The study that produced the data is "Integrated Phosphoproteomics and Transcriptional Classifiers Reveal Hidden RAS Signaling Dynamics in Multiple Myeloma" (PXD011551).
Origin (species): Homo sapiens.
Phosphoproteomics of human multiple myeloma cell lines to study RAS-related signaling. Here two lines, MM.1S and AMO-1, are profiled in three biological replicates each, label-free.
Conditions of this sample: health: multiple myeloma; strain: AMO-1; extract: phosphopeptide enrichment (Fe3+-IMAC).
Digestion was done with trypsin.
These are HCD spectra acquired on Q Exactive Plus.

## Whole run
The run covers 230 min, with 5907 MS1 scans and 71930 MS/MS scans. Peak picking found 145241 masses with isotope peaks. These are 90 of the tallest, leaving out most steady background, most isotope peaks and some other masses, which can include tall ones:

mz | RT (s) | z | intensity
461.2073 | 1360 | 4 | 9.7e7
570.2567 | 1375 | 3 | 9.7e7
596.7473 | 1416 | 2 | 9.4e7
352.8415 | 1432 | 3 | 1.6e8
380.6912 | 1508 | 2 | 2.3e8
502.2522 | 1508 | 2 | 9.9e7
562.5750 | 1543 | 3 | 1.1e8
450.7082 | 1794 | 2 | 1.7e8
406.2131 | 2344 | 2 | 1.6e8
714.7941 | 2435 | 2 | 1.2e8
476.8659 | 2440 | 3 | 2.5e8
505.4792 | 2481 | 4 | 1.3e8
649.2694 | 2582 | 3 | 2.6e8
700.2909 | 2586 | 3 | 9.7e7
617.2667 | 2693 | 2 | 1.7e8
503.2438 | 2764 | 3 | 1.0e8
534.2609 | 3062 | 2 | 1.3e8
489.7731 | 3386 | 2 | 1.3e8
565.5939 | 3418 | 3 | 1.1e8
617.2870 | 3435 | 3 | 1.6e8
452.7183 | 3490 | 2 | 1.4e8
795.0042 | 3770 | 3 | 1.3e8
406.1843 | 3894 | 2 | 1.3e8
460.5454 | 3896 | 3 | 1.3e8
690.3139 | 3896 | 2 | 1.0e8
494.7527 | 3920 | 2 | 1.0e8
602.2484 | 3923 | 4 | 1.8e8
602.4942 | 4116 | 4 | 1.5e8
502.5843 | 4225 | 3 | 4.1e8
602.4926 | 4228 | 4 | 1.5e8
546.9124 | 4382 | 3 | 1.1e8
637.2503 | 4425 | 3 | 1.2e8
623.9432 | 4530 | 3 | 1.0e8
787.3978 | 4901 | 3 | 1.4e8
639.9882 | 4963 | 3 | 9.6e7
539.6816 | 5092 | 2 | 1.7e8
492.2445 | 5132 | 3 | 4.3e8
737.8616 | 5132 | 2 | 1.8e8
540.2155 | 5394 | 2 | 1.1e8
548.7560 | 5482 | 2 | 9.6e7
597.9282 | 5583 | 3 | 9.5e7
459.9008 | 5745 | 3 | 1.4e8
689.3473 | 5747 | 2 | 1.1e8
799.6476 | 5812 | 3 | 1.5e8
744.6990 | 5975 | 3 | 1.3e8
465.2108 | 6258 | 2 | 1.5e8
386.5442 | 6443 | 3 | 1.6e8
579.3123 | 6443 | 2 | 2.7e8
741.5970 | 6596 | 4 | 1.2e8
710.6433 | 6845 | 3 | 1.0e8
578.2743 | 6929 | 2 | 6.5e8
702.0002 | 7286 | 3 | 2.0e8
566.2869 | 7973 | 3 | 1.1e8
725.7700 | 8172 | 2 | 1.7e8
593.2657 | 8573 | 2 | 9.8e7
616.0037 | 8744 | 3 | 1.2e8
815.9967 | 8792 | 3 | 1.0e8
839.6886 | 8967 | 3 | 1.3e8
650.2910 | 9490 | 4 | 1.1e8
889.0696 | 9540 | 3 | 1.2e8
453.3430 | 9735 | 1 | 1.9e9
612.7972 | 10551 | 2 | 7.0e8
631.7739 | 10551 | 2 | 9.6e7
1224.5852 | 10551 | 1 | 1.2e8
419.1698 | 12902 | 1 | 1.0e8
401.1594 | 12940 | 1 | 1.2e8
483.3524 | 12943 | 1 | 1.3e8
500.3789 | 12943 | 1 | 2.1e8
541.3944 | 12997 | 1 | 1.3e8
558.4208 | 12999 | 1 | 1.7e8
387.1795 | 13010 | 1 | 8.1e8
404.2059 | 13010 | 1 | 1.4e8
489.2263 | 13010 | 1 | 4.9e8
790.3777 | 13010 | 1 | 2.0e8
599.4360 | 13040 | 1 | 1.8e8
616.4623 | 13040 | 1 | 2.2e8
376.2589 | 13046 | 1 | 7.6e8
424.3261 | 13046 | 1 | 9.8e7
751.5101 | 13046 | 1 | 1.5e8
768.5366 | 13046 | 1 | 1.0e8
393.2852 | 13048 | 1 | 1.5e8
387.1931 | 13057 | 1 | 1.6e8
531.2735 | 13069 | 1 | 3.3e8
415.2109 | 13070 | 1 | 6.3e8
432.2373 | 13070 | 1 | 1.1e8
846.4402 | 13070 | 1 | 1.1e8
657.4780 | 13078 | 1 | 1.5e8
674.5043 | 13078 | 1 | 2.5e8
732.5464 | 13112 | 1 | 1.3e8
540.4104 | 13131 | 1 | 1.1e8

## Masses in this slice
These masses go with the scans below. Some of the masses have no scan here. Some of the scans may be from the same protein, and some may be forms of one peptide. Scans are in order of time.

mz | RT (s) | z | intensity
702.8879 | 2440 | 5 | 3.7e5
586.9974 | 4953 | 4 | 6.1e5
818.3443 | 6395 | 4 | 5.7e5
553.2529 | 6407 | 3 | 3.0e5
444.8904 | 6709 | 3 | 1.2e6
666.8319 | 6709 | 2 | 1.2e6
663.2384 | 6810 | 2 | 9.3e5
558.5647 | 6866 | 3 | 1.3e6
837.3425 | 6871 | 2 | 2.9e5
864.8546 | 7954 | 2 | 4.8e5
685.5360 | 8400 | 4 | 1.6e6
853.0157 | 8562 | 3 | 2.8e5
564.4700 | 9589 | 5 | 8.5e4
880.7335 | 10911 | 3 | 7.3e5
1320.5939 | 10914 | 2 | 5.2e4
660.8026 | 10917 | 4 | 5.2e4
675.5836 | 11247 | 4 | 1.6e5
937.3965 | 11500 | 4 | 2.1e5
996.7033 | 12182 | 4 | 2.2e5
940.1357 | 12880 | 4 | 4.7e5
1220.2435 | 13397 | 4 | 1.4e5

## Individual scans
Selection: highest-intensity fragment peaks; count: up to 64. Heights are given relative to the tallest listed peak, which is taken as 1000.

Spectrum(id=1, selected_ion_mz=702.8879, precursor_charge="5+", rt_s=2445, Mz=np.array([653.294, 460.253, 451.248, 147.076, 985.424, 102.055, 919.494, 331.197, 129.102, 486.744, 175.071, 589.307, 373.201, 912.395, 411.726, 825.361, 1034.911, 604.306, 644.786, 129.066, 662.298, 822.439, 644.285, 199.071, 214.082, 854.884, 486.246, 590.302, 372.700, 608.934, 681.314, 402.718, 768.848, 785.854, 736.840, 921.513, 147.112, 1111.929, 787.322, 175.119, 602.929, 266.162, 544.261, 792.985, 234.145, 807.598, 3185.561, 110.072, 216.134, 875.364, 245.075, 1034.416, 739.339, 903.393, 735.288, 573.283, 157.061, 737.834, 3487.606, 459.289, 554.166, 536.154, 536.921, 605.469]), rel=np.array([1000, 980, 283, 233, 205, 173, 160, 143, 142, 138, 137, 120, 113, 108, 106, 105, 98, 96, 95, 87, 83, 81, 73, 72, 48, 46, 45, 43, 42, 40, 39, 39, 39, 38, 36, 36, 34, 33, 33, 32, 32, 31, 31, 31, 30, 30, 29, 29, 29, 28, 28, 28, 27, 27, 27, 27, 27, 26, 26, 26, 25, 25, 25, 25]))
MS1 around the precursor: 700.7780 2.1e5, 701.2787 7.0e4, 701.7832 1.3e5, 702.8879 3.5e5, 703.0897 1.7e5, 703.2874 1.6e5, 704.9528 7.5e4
Assignments: [(102.06, "Imm-E"), (110.07, "Imm-H"), (129.07, "internal-GA"), (129.10, "y(1)-H2O"), (147.08, "a(2)"), (147.11, "y(1)"), (157.06, "b(2)-H2O"), (175.07, "b(2)"), (214.08, "b(3)-H2O"), (216.13, "y(2)-H2O"), (234.15, "y(2)"), (245.08, "internal-DE"), (266.16, "internal-HK"), (331.20, "y(3)"), (402.72, "y(7)-H2O(2+)"), (411.73, "y(7)(2+)"), (451.25, "y(8)-H2O(2+)"), (459.29, "y(4)"), (460.25, "y(8)(2+)"), (573.28, "y(10)-H2O(2+)"), (589.31, "internal-PPEHK"), (602.93, "b(18)(3+)"), (681.31, "y(12)-H3PO4(2+)"), (768.85, "b(16)-H3PO4(2+)"), (822.44, "y(7)"), (854.88, "b(18)-H3PO4(2+)"), (875.36, "b(17)(2+)"), (912.40, "b(19)-H3PO4(2+)"), (919.49, "y(8)")]
Putative peptide: SSGANTS[Phospho]KDRPHASGTDGDES[Phospho]EEDPPEHKPSK selected as M+1 (30%) or SSGANTSKDRPHAS[Phospho]GTDGDES[Phospho]EEDPPEHKPSK selected as M+1 (25%) or SSGANT[Phospho]SKDRPHASGTDGDES[Phospho]EEDPPEHKPSK selected as M+1 (15%) or SSGANTSKDRPHASGT[Phospho]DGDES[Phospho]EEDPPEHKPSK selected as M+1 (5%)
Too few site-determining ions to place the modification firmly.
Protein: Trimethylguanosine synthase (TGS1, Q96RS0), if the peptide is right

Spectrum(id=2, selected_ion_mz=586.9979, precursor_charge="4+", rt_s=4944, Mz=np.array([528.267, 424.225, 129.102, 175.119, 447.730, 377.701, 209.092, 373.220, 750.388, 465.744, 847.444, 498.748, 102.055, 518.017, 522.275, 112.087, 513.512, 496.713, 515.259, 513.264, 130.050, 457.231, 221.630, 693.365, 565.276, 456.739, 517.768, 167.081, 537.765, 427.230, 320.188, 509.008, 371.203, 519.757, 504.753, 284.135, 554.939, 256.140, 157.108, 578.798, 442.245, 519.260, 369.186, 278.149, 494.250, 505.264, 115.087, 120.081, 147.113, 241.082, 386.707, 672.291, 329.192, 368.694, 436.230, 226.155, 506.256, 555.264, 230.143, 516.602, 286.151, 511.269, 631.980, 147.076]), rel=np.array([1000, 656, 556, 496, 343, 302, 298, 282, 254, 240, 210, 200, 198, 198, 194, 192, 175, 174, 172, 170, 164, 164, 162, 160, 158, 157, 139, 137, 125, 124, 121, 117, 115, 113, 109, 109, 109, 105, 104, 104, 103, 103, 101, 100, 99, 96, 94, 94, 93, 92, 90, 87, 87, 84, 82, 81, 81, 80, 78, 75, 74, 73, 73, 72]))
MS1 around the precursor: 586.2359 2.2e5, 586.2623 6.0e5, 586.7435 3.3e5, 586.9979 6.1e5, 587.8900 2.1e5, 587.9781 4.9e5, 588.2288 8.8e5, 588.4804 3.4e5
Assignments: -
Putative peptide: unidentified

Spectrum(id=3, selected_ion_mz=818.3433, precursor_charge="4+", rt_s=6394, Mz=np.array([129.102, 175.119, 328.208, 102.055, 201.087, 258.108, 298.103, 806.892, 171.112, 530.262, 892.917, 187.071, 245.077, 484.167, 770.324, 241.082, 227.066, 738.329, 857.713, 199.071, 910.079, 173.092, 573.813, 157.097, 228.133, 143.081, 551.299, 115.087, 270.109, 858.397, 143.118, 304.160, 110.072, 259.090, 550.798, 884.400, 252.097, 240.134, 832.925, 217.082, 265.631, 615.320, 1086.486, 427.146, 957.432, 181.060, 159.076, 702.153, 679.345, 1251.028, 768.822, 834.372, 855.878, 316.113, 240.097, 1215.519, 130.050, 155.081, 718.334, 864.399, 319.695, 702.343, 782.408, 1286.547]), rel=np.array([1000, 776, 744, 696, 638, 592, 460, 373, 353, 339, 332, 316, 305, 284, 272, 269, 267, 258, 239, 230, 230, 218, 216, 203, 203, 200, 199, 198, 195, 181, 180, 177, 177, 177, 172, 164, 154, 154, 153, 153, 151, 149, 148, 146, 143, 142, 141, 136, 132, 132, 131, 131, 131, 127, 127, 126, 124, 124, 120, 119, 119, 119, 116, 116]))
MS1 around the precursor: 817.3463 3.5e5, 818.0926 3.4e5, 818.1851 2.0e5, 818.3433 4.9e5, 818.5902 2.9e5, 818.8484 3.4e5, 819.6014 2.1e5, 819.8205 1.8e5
Assignments: [(102.06, "a(1)"), (175.12, "y(1)"), (217.08, "a(2)"), (227.07, "b(2)-H2O"), (228.13, "internal-GVA"), (240.10, "internal-AEG-H2O"), (245.08, "b(2)"), (258.11, "internal-AEG"), (298.10, "b(3)-H2O"), (316.11, "b(3)"), (319.70, "y(5)-NH3(2+)"), (328.21, "y(5)(2+)"), (427.15, "b(4)-H2O"), (484.17, "b(5)-H2O"), (550.80, "y(10)(2+)"), (551.30, "y(10)(2+) M+1"), (615.32, "y(11)(2+)"), (679.35, "y(12)(2+)"), (806.89, "y(15)-H3PO4(2+)"), (855.88, "y(15)(2+)"), (864.40, "y(16)-H3PO4(2+)"), (892.92, "y(17)-H3PO4(2+)"), (957.43, "y(18)-H3PO4(2+)"), (1086.49, "y(20)-H3PO4(2+)"), (1215.52, "y(22)-H3PO4(2+)"), (1251.03, "y(23)-H3PO4(2+)"), (1286.55, "y(24)-H3PO4(2+)")]
Putative peptide: EDAEGVAAEEEQ[Deamidated]EGDS[Phospho]GEQETGATDARPRR (60%) or EDAEGVAAEEEQEGDS[Phospho]GEQETGATDARPRR selected as M+1 (30%)
Deamidation and a 13C precursor both add about 1 Da.
Protein: DnaJ homolog subfamily C member 1 (DNAJC1, Q96KC8)

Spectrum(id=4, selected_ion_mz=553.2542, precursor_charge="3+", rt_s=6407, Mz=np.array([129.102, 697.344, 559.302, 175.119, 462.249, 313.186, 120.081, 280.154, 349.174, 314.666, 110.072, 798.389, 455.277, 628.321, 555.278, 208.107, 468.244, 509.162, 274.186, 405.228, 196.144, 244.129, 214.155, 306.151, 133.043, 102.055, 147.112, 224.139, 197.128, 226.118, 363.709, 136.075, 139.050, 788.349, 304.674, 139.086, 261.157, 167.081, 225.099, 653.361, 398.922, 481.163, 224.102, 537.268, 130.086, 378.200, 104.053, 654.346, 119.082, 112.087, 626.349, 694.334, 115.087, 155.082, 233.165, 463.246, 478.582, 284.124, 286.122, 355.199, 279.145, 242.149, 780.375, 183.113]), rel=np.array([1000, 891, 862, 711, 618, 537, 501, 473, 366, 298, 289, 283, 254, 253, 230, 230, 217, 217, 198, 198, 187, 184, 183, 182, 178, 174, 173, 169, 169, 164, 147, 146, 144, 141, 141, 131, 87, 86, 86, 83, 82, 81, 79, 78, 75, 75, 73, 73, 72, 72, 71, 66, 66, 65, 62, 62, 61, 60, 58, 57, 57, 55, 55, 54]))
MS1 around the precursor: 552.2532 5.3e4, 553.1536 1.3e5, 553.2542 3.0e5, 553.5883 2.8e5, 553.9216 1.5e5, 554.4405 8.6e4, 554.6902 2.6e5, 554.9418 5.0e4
Assignments: [(104.05, "Imm-M"), (112.09, "Imm-R-NH3"), (133.04, "Imm-C(cam)"), (175.12, "y(1)"), (214.16, "a(2)"), (224.14, "b(2)-H2O"), (242.15, "b(2)"), (274.19, "y(2)"), (280.15, "y(5)(2+)"), (286.12, "internal-PGM"), (314.67, "y(6)-H3PO4(2+)"), (378.20, "b(7)-NH3(2+)"), (405.23, "y(3)"), (462.25, "y(4)"), (468.24, "b(4)-NH3"), (555.28, "b(5)-NH3"), (559.30, "y(5)"), (628.32, "y(6)-H3PO4"), (653.36, "b(6)-H2O"), (654.35, "b(6)-NH3"), (788.35, "y(7)-H3PO4")]
Putative peptide: QLKDSVTC[Carbamidomethyl]S[Phospho]PGMVR (98%)
Protein: DnaJ homolog subfamily C member 1 (DNAJC1, Q96KC8)

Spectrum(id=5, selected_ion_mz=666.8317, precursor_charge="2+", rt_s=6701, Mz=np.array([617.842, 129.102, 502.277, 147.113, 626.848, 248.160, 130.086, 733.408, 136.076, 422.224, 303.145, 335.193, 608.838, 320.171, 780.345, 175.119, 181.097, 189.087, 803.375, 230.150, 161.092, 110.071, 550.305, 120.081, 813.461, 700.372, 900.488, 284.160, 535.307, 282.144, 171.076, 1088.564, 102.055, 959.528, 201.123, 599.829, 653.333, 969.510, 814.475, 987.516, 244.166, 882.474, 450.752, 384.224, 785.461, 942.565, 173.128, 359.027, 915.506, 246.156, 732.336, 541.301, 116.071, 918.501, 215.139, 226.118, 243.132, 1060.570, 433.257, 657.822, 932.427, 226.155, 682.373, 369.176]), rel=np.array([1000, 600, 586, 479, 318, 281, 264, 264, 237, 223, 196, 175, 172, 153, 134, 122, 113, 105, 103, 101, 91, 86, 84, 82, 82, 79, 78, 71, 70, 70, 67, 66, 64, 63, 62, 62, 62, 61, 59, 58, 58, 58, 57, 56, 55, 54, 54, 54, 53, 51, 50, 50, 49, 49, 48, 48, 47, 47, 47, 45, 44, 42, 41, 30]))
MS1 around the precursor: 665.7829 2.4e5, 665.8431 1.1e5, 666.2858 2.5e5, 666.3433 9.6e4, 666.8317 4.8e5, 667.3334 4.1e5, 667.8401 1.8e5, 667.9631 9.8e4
Assignments: [(129.10, "y(1)-H2O"), (130.09, "y(1)-NH3"), (136.08, "Imm-Y"), (147.11, "y(1)"), (161.09, "internal-ST-CO"), (171.08, "internal-ST-H2O"), (173.13, "internal-LS-CO"), (189.09, "internal-ST"), (201.12, "internal-LS"), (215.14, "internal-TL"), (230.15, "y(2)-H2O"), (248.16, "y(2)"), (303.15, "b(2)-NH3"), (320.17, "b(2)"), (335.19, "y(3)"), (422.22, "y(4)"), (433.26, "b(3)"), (450.75, "b(8)-H3PO4(2+)"), (502.28, "b(4)-H3PO4"), (535.31, "y(5)"), (617.84, "prec-H3PO4(2+)"), (657.82, "prec-H2O(2+)"), (700.37, "b(6)-H3PO4"), (733.41, "y(7)"), (780.35, "b(6)-H2O"), (813.46, "b(7)-H3PO4"), (900.49, "b(8)-H3PO4"), (915.51, "y(9)-H3PO4"), (987.52, "b(9)-H3PO4"), (1088.56, "b(10)-H3PO4")]
Putative peptide: YRLS[Phospho]PTLSSTK (99%)
Protein: Microcephalin (MCPH1, Q8NEM0)

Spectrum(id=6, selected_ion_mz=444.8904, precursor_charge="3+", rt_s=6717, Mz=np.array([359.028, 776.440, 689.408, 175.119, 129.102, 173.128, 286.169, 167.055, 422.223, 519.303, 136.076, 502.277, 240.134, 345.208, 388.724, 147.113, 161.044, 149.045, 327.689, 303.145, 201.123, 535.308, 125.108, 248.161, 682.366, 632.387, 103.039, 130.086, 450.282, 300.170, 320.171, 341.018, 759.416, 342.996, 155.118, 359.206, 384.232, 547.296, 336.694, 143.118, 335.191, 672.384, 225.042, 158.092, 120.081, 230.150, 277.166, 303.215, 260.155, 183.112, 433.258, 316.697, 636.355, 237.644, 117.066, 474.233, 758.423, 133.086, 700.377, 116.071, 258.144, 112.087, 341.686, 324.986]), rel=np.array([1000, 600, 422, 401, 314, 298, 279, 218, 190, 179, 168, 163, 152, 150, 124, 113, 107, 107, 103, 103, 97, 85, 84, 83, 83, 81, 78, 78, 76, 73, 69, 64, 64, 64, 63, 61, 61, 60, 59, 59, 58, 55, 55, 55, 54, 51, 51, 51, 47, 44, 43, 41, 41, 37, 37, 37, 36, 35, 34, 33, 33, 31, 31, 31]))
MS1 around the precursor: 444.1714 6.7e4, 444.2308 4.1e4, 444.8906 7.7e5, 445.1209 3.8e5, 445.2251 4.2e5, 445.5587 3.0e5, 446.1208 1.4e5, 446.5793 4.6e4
The same neutral mass as scan 5, at another charge and at about the same time. The peaks in common include scan 5's b(2), b(3), y(1), y(2), y(3), y(4) and y(5).
Assignments: [(112.09, "Imm-R-NH3"), (116.07, "y(2)-NH3(2+)"), (129.10, "y(1)-H2O"), (130.09, "y(1)-NH3"), (136.08, "Imm-Y"), (147.11, "y(1)"), (230.15, "y(2)-H2O"), (248.16, "y(2)"), (300.17, "b(5)-H3PO4(2+)"), (303.15, "b(2)-NH3"), (320.17, "b(2)"), (335.19, "y(3)"), (422.22, "y(4)"), (433.26, "b(3)"), (502.28, "b(4)-H3PO4"), (535.31, "y(5)"), (636.36, "y(6)"), (700.38, "b(6)-H3PO4")]
Putative peptide: YRLS[Phospho]PTLSSTK (99%)
Protein: Microcephalin (MCPH1, Q8NEM0)

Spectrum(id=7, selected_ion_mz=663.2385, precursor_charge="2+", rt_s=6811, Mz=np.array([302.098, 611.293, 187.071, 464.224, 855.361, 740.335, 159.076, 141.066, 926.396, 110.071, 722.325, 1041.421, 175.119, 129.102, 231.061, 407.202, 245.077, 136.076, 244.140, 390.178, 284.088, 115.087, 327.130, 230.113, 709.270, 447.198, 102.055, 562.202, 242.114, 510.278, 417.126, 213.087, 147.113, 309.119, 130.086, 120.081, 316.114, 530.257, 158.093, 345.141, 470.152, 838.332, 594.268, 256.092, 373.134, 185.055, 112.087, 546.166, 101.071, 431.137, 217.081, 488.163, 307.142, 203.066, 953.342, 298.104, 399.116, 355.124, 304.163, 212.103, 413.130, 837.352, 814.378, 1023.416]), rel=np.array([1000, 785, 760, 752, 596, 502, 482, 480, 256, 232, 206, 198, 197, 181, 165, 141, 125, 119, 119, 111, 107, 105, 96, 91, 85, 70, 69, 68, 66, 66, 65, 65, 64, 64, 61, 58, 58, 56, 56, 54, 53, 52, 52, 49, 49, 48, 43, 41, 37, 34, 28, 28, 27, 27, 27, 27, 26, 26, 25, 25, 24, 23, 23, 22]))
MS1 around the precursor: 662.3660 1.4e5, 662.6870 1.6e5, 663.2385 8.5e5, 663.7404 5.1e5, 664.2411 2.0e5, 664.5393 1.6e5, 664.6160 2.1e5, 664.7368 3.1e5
Assignments: [(102.06, "Imm-E"), (112.09, "Imm-R-NH3"), (120.08, "Imm-F"), (136.08, "Imm-Y"), (158.09, "y(1)-NH3"), (159.08, "a(2)"), (175.12, "y(1)"), (187.07, "b(2)"), (203.07, "internal-DD-CO"), (217.08, "internal-DE-CO"), (231.06, "internal-DD"), (244.14, "y(2)-H3PO4"), (245.08, "internal-DE"), (284.09, "b(3)-H2O"), (298.10, "internal-ADE-H2O"), (302.10, "b(3)"), (316.11, "internal-ADE"), (345.14, "a(4)"), (355.12, "b(4)-H2O"), (373.13, "b(4)"), (407.20, "y(3)-H3PO4"), (417.13, "internal-DDAD"), (431.14, "internal-DADE"), (464.22, "y(4)-H3PO4"), (470.15, "b(5)-H2O"), (488.16, "b(5)"), (562.20, "y(4)"), (611.29, "y(5)-H3PO4"), (709.27, "y(5)"), (740.34, "y(6)-H3PO4"), (855.36, "y(7)-H3PO4"), (926.40, "y(8)-H3PO4"), (953.34, "y(7)"), (1041.42, "y(9)-H3PO4")]
Putative peptide: ADDADEFGYS[Phospho]R (99%)
Protein: Staphylococcal nuclease domain-containing protein 1 (SND1, Q7KZF4)

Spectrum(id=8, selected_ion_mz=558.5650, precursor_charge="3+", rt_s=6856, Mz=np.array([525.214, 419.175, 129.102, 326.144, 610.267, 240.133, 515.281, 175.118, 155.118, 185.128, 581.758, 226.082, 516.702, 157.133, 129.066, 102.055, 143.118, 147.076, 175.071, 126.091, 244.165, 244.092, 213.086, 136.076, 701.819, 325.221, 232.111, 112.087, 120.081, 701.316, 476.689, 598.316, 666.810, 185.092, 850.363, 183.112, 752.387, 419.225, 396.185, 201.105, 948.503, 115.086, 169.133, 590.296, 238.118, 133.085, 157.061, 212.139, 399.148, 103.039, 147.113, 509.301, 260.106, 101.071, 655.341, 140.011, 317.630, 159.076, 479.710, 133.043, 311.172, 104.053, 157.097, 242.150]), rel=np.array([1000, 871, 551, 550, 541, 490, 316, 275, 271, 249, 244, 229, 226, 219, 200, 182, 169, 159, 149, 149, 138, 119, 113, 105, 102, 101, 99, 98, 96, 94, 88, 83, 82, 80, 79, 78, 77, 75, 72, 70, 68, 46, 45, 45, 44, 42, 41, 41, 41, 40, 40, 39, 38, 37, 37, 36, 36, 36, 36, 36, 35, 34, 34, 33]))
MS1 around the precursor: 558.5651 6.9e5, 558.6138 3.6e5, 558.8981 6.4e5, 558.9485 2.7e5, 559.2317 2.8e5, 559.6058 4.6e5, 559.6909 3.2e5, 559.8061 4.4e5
Assignments: [(112.09, "Imm-R-NH3"), (133.04, "Imm-C(cam)"), (147.08, "a(2)"), (157.06, "b(2)-H2O"), (175.07, "b(2)"), (175.12, "y(1)"), (185.09, "internal-PD-CO"), (213.09, "internal-PD"), (244.09, "b(3)-H3PO4"), (317.63, "y(4)-NH3(2+)"), (326.14, "y(4)(2+)"), (399.15, "internal-PDAD"), (419.18, "y(6)(2+)"), (476.69, "y(7)(2+)"), (516.70, "y(8)-NH3(2+)"), (525.21, "y(8)(2+)"), (581.76, "y(9)(2+)"), (610.27, "y(10)(2+)"), (666.81, "y(11)(2+)"), (701.32, "y(12)-H3PO4(2+)"), (701.82, "y(12)-H3PO4(2+) M+1")]
Putative peptide: SSS[Phospho]LGIPDADC[Carbamidomethyl]C[Carbamidomethyl]RR (90%)
Protein: Mitogen-activated protein kinase kinase kinase kinase 1 (MAP4K1, Q92918)

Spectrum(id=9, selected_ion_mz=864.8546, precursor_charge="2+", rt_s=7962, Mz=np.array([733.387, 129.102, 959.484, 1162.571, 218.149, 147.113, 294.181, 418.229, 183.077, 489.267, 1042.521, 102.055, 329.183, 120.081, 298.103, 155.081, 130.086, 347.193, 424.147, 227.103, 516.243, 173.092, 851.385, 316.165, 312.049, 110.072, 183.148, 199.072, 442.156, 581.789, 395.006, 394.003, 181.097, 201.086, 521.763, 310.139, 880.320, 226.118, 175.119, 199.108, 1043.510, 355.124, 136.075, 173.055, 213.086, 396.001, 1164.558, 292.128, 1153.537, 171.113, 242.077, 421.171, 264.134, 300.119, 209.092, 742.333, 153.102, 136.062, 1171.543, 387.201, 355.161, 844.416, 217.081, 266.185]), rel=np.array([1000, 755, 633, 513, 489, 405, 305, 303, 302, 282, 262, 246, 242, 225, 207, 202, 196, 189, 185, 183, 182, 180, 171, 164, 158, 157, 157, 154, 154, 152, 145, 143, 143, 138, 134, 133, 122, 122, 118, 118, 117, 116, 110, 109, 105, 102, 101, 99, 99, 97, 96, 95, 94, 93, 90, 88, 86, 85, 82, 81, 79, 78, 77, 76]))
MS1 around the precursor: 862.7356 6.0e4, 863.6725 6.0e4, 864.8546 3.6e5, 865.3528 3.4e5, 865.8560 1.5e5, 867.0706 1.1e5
Assignments: [(102.06, "a(1)"), (120.08, "Imm-F"), (129.10, "y(1)-H2O"), (130.09, "y(1)-NH3"), (147.11, "y(1)"), (173.06, "internal-DG"), (173.09, "a(2)"), (183.08, "b(2)-H2O"), (199.07, "internal-SE-H2O"), (199.11, "internal-PE-CO"), (201.09, "b(2)"), (209.09, "internal-PE-H2O"), (217.08, "internal-SE"), (218.15, "y(2)"), (227.10, "internal-PE"), (298.10, "b(3)-H2O"), (316.17, "internal-PFA"), (329.18, "y(3)-H2O"), (347.19, "y(3)"), (355.12, "b(4)-H2O"), (387.20, "internal-PFAA"), (418.23, "y(4)"), (442.16, "b(5)-H2O"), (489.27, "y(5)"), (516.24, "internal-PFAAE"), (521.76, "y(10)-H3PO4(2+)"), (733.39, "y(7)"), (844.42, "y(8)-H2O"), (959.48, "y(9)"), (1042.52, "y(10)-H3PO4")]
Putative peptide: EADGSET[Phospho]PEPFAAEAK (98%)
Protein: Staphylococcal nuclease domain-containing protein 1 (SND1, Q7KZF4)

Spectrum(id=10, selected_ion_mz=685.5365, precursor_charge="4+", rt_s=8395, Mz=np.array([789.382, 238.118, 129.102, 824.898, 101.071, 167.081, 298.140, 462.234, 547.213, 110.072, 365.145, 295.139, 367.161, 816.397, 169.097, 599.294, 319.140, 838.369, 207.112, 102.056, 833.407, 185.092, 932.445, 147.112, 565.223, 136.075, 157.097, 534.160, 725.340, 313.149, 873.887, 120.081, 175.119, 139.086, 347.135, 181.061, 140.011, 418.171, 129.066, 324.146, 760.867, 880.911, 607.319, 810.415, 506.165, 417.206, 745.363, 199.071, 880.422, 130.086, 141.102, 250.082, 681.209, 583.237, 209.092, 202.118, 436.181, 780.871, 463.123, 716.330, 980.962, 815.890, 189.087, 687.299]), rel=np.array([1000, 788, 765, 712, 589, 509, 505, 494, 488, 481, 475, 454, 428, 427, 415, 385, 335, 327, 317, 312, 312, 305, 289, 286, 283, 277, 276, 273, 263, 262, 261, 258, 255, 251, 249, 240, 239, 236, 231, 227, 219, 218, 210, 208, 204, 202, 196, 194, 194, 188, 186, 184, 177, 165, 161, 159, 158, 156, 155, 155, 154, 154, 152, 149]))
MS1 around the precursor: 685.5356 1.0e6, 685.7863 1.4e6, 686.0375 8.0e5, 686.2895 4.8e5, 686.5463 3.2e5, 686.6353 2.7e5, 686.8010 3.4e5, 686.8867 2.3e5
Assignments: [(101.07, "Imm-Q"), (102.06, "a(1)"), (110.07, "Imm-H"), (129.10, "y(1)-H2O"), (130.09, "y(1)-NH3"), (136.08, "Imm-Y"), (147.11, "y(1)"), (189.09, "a(2)"), (199.07, "b(2)-H2O"), (295.14, "internal-PSQ-H2O"), (298.14, "internal-PAE"), (313.15, "internal-PSQ"), (417.21, "y(6)(2+)"), (462.23, "y(3)"), (463.12, "b(4)-H2O"), (534.16, "b(5)-H2O"), (583.24, "b(6)-H3PO4"), (599.29, "y(4)"), (681.21, "b(6)"), (687.30, "internal-PHHWE"), (760.87, "y(12)-H3PO4(2+)"), (789.38, "y(13)-H3PO4(2+)"), (824.90, "y(14)-H3PO4(2+)"), (833.41, "y(6)"), (838.37, "y(13)(2+)"), (873.89, "y(14)(2+)"), (932.45, "y(16)-H3PO4(2+)"), (980.96, "y(17)-H3PO4(2+)")]
Putative peptide: ESS[Phospho]PAEPSQAGAYDRLS[Phospho]PHHWEK (60%) or ES[Phospho]SPAEPSQAGAYDRLS[Phospho]PHHWEK (30%)
Too few site-determining ions to place the modification firmly.
Protein: Zinc finger protein 174 (ZNF174, Q15697)

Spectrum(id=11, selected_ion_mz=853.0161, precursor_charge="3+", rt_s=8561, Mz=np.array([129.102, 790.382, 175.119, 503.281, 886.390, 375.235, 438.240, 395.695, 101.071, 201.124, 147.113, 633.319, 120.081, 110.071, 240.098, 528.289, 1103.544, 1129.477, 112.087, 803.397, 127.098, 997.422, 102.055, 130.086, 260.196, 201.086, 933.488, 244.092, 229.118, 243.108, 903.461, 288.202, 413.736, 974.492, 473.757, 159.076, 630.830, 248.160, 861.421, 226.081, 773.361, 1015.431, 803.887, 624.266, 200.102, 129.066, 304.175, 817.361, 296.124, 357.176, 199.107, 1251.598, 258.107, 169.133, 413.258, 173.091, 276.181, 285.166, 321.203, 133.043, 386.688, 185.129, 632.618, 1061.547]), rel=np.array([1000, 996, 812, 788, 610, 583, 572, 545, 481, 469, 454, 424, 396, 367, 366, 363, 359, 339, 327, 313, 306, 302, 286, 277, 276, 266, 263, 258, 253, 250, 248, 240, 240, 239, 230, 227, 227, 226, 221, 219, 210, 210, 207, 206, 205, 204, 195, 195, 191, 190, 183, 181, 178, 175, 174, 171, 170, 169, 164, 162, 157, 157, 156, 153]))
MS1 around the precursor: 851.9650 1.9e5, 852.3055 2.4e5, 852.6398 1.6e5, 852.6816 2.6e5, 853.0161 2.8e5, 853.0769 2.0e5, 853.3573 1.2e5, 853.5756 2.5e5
Assignments: [(101.07, "Imm-Q"), (102.06, "Imm-E"), (112.09, "Imm-R-NH3"), (120.08, "Imm-F"), (175.12, "y(1)"), (285.17, "b(2)"), (288.20, "y(2)"), (375.24, "y(3)"), (386.69, "b(6)-H2O(2+)"), (395.70, "b(6)(2+)"), (413.26, "b(3)"), (528.29, "b(4)"), (633.32, "y(5)"), (773.36, "b(6)-NH3"), (790.38, "b(6)"), (817.36, "y(7)-H3PO4"), (903.46, "b(7)"), (974.49, "b(8)"), (1103.54, "b(9)")]
Putative peptide: RQKDFDIAEQNES[Phospho]S[Phospho]DEESLR selected as M+1 (98%)
Protein: DnaJ homolog subfamily C member 1 (DNAJC1, Q96KC8)

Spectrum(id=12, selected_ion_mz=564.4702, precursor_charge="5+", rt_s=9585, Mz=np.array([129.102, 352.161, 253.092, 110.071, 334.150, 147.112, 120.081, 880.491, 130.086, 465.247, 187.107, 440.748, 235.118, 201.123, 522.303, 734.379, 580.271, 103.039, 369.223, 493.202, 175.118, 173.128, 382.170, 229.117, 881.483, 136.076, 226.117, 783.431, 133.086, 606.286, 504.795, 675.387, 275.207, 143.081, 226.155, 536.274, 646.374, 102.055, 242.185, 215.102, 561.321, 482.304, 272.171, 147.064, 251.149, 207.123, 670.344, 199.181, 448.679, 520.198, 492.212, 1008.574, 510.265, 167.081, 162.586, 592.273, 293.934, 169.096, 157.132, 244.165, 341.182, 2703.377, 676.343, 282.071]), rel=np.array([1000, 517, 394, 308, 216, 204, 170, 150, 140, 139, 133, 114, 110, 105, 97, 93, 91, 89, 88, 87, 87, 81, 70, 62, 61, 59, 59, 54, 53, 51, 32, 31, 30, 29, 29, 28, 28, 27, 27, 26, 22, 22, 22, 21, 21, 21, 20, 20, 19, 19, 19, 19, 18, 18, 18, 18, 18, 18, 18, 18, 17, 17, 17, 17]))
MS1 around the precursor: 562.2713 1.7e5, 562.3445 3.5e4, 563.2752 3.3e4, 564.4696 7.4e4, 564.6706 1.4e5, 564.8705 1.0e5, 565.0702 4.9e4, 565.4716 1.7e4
Assignments: [(102.06, "Imm-E"), (110.07, "Imm-H"), (120.08, "Imm-F"), (129.10, "y(1)-H2O"), (130.09, "y(1)-NH3"), (147.11, "y(1)"), (187.11, "internal-DV-CO"), (201.12, "internal-LD-CO"), (207.12, "internal-PH-CO"), (215.10, "internal-DV"), (226.16, "internal-KP"), (229.12, "internal-LD"), (235.12, "internal-PH"), (242.19, "internal-IK"), (253.09, "b(2)"), (275.21, "y(2)"), (334.15, "b(3)-H2O"), (352.16, "b(3)"), (440.75, "y(7)(2+)"), (465.25, "b(4)"), (493.20, "internal-PHEE"), (504.80, "y(8)(2+)"), (520.20, "b(9)-H3PO4(2+)"), (561.32, "y(14)(3+)"), (580.27, "b(5)"), (606.29, "internal-PHEEL"), (646.37, "y(5)"), (675.39, "y(11)(2+)"), (734.38, "internal-PHEELK"), (783.43, "y(6)"), (880.49, "y(7)"), (1008.57, "y(8)")]
Putative peptide: HDVLDDS[Phospho]C[Carbamidomethyl]DGFKDLIKPHEELKK (99%)
Protein: Microcephalin (MCPH1, Q8NEM0)

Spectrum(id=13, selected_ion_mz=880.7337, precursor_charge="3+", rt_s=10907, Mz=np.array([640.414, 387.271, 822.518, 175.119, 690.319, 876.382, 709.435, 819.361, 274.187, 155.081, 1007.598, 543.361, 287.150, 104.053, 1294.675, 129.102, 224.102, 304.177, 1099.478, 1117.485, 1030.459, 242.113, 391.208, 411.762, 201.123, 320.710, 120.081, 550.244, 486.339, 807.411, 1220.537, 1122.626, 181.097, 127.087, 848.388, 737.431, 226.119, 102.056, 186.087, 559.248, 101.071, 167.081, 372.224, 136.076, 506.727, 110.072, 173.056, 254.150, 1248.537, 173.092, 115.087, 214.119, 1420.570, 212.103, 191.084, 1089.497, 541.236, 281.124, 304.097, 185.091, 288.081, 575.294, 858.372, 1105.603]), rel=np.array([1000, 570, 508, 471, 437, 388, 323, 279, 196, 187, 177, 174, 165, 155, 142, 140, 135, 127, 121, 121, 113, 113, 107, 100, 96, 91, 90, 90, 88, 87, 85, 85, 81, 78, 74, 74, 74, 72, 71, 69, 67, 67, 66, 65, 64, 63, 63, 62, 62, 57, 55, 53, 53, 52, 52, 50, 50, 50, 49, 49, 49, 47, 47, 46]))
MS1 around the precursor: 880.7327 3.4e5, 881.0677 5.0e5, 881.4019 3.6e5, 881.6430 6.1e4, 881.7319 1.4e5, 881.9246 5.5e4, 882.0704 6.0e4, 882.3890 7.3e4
Assignments: [(101.07, "Imm-Q"), (102.06, "Imm-E"), (104.05, "Imm-M"), (120.08, "Imm-F"), (127.09, "internal-GP-CO"), (155.08, "internal-GP"), (167.08, "internal-SP-H2O"), (173.06, "internal-GD"), (175.12, "y(1)"), (185.09, "internal-SP"), (186.09, "internal-GQ"), (212.10, "internal-GPG"), (224.10, "internal-PGS-H2O"), (242.11, "internal-PGS"), (254.15, "internal-PGV"), (274.19, "y(2)"), (287.15, "b(2)-NH3"), (288.08, "internal-GDD"), (304.10, "internal-MGD"), (304.18, "b(2)"), (320.71, "y(6)(2+)"), (387.27, "y(3)"), (391.21, "b(3)"), (411.76, "y(8)-H3PO4(2+)"), (486.34, "y(4)"), (506.73, "b(10)-H2O(2+)"), (543.36, "y(5)"), (550.24, "b(11)-H2O(2+)"), (559.25, "b(11)(2+)"), (575.29, "b(5)"), (640.41, "y(6)"), (690.32, "b(6)"), (709.44, "y(7)-H3PO4"), (807.41, "y(7)"), (819.36, "b(7)"), (822.52, "y(8)-H3PO4"), (848.39, "a(8)"), (858.37, "b(8)-H2O"), (876.38, "b(8)"), (1007.60, "y(10)-H3PO4"), (1030.46, "b(10)"), (1089.50, "a(11)"), (1099.48, "b(11)-H2O"), (1117.49, "b(11)"), (1122.63, "y(11)-H3PO4"), (1220.54, "a(12)"), (1248.54, "b(12)"), (1294.68, "y(13)-H3PO4"), (1420.57, "b(14)")]
Putative peptide: FRSPSDEGPGSMGDDGQLS[Phospho]PGVLVR (99%)
Protein: Mitogen-activated protein kinase kinase kinase kinase 1 (MAP4K1, Q92918)

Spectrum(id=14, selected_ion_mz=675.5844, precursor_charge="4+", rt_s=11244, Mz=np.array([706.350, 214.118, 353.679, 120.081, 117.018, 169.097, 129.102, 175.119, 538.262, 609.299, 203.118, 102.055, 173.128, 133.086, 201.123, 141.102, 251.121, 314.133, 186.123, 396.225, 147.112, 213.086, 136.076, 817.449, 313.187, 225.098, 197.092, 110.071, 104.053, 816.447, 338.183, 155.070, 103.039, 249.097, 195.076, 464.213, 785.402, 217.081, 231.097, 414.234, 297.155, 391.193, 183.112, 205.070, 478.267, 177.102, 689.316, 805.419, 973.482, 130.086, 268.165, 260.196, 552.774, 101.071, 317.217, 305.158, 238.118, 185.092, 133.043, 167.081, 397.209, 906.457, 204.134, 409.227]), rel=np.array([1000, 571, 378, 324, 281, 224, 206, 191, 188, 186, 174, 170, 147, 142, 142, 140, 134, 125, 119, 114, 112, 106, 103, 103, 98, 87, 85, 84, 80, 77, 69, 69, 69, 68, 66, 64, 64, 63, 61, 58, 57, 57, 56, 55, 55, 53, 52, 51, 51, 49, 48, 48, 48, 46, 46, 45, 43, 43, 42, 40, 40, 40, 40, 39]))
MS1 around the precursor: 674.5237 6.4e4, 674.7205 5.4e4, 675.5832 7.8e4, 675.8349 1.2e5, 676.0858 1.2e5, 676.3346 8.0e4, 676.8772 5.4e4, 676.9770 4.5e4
Assignments: [(102.06, "Imm-E"), (120.08, "Imm-F"), (136.08, "Imm-Y"), (141.10, "internal-PA-CO"), (169.10, "internal-PA"), (173.13, "internal-VT-CO"), (175.12, "y(1)"), (183.11, "internal-VT-H2O"), (186.12, "a(2)"), (197.09, "b(2)-NH3"), (201.12, "internal-VT"), (213.09, "internal-TE-H2O"), (214.12, "b(2)"), (217.08, "internal-SE"), (231.10, "internal-TE"), (268.17, "internal-VPA"), (313.19, "b(3)"), (353.68, "y(6)(2+)"), (391.19, "y(3)"), (396.23, "b(4)-H2O"), (397.21, "b(4)-NH3"), (414.23, "b(4)"), (538.26, "y(4)"), (609.30, "y(5)"), (706.35, "y(6)"), (805.42, "y(7)")]
Putative peptide: VNVTVDYIRPAS[Phospho]PATETVPAFSER (70%) or VNVTVDYIRPASPAT[Phospho]ETVPAFSER (10%) or VNVTVDY[Phospho]IRPASPATETVPAFSER (5%)
Too few site-determining ions to place the modification firmly.
Protein: Staphylococcal nuclease domain-containing protein 1 (SND1, Q7KZF4)

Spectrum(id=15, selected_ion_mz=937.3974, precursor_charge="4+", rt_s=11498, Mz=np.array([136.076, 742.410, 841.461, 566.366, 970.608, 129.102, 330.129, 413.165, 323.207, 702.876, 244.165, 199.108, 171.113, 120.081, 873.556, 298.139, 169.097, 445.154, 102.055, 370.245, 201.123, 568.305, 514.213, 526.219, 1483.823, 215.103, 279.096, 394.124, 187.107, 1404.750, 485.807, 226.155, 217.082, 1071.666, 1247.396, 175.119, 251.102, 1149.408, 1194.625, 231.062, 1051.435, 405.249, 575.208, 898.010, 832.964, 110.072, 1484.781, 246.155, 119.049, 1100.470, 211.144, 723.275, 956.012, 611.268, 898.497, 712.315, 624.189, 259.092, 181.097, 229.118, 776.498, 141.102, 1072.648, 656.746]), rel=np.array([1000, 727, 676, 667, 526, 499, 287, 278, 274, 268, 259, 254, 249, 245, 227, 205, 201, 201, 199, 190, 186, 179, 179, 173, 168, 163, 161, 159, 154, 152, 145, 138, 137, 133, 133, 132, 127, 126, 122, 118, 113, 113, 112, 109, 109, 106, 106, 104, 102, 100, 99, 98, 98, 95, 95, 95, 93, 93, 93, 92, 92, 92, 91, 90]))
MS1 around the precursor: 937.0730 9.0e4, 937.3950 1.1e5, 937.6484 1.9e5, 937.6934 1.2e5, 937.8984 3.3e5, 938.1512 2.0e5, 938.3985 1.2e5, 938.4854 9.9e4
Assignments: [(102.06, "Imm-E"), (120.08, "b(2)-H2O(2+)"), (129.10, "y(1)-H2O"), (136.08, "Imm-Y"), (141.10, "internal-PA-CO"), (169.10, "internal-PA"), (171.11, "internal-PT-CO"), (181.10, "internal-PT-H2O"), (187.11, "internal-DV-CO"), (199.11, "internal-PT"), (201.12, "internal-DI-CO"), (211.14, "internal-IP"), (215.10, "internal-DV"), (217.08, "internal-DT"), (226.16, "y(2)-H2O"), (229.12, "internal-DI"), (231.06, "internal-DD"), (244.17, "y(2)"), (251.10, "internal-DY-CO"), (279.10, "internal-DY"), (298.14, "internal-PAE"), (323.21, "internal-PPK"), (330.13, "internal-DDV"), (370.25, "b(3)"), (394.12, "internal-DDY"), (405.25, "internal-PPPL"), (413.17, "internal-PAED"), (445.15, "internal-DDVD"), (485.81, "y(9)(2+)"), (514.21, "internal-PAEDT"), (566.37, "y(5)"), (568.31, "b(5)-H3PO4"), (611.27, "internal-PTPAED"), (742.41, "y(14)(2+)"), (776.50, "y(7)"), (841.46, "y(16)(2+)"), (873.56, "y(8)"), (898.01, "y(17)(2+)"), (970.61, "y(9)"), (1247.40, "b(10)-H3PO4"), (1483.82, "y(14)")]
Putative peptide: KQLS[Phospho]ES[Phospho]S[Phospho]DDDYDDVDIPTPAEDTPPPLPPKPK (80%)
Protein: Mitogen-activated protein kinase kinase kinase kinase 1 (MAP4K1, Q92918), if the peptide is right

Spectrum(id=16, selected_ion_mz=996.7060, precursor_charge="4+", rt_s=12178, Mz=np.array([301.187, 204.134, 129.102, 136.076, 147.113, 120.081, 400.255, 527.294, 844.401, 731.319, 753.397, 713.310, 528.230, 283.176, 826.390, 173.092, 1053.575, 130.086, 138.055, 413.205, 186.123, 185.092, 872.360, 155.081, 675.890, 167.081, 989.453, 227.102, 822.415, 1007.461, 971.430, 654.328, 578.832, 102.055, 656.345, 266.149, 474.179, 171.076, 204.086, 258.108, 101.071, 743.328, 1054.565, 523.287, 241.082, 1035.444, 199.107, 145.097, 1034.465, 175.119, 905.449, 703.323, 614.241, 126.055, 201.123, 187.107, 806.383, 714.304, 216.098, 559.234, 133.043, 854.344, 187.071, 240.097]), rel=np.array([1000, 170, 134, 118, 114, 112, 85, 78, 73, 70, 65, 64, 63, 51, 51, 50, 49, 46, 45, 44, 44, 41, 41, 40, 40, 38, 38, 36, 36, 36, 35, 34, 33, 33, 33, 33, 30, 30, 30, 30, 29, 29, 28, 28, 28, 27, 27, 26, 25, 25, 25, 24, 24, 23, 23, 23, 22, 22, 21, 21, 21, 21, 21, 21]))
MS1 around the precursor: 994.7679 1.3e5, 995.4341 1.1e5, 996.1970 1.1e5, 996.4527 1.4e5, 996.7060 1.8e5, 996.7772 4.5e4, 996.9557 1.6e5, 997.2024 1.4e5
Assignments: -
Putative peptide: none found

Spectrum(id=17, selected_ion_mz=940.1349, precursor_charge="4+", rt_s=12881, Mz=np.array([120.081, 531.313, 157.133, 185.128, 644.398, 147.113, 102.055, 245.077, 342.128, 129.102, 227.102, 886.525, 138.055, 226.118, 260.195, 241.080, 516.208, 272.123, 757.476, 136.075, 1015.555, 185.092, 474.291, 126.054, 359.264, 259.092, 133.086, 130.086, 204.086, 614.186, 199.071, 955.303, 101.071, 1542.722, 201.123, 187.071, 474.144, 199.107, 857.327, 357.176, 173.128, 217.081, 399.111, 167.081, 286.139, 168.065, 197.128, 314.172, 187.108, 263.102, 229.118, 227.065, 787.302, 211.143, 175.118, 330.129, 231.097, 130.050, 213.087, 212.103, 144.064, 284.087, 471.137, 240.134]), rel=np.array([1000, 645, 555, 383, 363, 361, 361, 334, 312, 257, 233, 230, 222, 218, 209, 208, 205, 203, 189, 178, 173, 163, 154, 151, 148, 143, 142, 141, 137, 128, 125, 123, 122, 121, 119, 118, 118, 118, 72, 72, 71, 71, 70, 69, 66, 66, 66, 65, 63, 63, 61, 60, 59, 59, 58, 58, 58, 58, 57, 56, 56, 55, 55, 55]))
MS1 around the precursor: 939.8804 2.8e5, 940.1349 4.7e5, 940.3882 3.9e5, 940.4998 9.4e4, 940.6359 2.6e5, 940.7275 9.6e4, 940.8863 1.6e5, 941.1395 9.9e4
Assignments: -
Putative peptide: unknown

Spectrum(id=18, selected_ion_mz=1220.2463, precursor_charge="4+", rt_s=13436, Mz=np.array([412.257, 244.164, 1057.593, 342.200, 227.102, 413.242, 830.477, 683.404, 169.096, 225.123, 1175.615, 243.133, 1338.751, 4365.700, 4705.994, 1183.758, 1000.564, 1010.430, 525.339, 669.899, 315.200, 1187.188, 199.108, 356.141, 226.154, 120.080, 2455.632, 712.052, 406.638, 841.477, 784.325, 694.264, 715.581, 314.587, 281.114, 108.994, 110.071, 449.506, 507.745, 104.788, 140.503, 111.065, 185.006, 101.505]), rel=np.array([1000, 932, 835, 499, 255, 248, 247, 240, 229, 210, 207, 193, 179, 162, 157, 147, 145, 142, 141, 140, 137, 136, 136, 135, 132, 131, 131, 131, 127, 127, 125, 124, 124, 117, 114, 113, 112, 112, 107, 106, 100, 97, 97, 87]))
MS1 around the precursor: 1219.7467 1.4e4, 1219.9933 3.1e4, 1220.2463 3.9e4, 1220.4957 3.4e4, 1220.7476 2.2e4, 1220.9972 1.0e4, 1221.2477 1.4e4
Assignments: -
Putative peptide: unassigned

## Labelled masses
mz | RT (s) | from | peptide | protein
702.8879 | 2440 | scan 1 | SSGANTS[Phospho]KDRPHASGTDGDES[Phospho]EEDPPEHKPSK selected as M+1 (only a guess) | TGS1, if the peptide is right
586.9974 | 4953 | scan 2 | unlabelled | -
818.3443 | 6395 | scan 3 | EDAEGVAAEEEQ[Deamidated]EGDS[Phospho]GEQETGATDARPRR (uncertain) | DNAJC1
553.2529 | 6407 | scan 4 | QLKDSVTC[Carbamidomethyl]S[Phospho]PGMVR | DNAJC1
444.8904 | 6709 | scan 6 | YRLS[Phospho]PTLSSTK | MCPH1
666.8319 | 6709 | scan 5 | YRLS[Phospho]PTLSSTK | MCPH1
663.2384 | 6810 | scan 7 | ADDADEFGYS[Phospho]R | SND1
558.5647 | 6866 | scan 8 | SSS[Phospho]LGIPDADC[Carbamidomethyl]C[Carbamidomethyl]RR | MAP4K1
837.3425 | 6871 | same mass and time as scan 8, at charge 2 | SSS[Phospho]LGIPDADC[Carbamidomethyl]C[Carbamidomethyl]RR | MAP4K1
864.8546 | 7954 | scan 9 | EADGSET[Phospho]PEPFAAEAK | SND1
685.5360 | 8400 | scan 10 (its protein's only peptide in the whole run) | ESS[Phospho]PAEPSQAGAYDRLS[Phospho]PHHWEK (site uncertain) | ZNF174 (rests on one peptide)
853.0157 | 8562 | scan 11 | RQKDFDIAEQNES[Phospho]S[Phospho]DEESLR selected as M+1 | DNAJC1
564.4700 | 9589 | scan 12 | HDVLDDS[Phospho]C[Carbamidomethyl]DGFKDLIKPHEELKK | MCPH1
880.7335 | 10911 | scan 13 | FRSPSDEGPGSMGDDGQLS[Phospho]PGVLVR | MAP4K1
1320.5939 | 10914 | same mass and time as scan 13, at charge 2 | FRSPSDEGPGSMGDDGQLS[Phospho]PGVLVR | MAP4K1
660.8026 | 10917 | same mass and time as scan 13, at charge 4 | FRSPSDEGPGSMGDDGQLS[Phospho]PGVLVR | MAP4K1
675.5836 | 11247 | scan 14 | VNVTVDYIRPAS[Phospho]PATETVPAFSER (site uncertain) | SND1
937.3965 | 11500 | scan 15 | KQLS[Phospho]ES[Phospho]S[Phospho]DDDYDDVDIPTPAEDTPPPLPPKPK (uncertain) | MAP4K1, if the peptide is right
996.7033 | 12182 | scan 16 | unlabelled | -
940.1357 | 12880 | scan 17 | unlabelled | -
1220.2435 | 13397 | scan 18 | unlabelled | -

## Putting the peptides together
- Scans 3, 4 and 11: 3 peptides of DnaJ homolog subfamily C member 1 (DNAJC1, Q96KC8). These scans cover residues 373-386, 415-444 and 467-486 of its 554 residues.
- Scans 5, 6 and 12: 2 peptides of Microcephalin (MCPH1, Q8NEM0). These scans cover residues 330-340 and 617-639 of its 835 residues.
- Scans 7, 9 and 14: 3 peptides of Staphylococcal nuclease domain-containing protein 1 (SND1, Q7KZF4). These scans cover residues 234-249, 415-438 and 900-910 of its 910 residues.
- Scans 8 and 13: 2 peptides of Mitogen-activated protein kinase kinase kinase kinase 1 (MAP4K1, Q92918). These scans cover residues 324-337 and 403-427 of its 833 residues. Scan 15 may belong here too.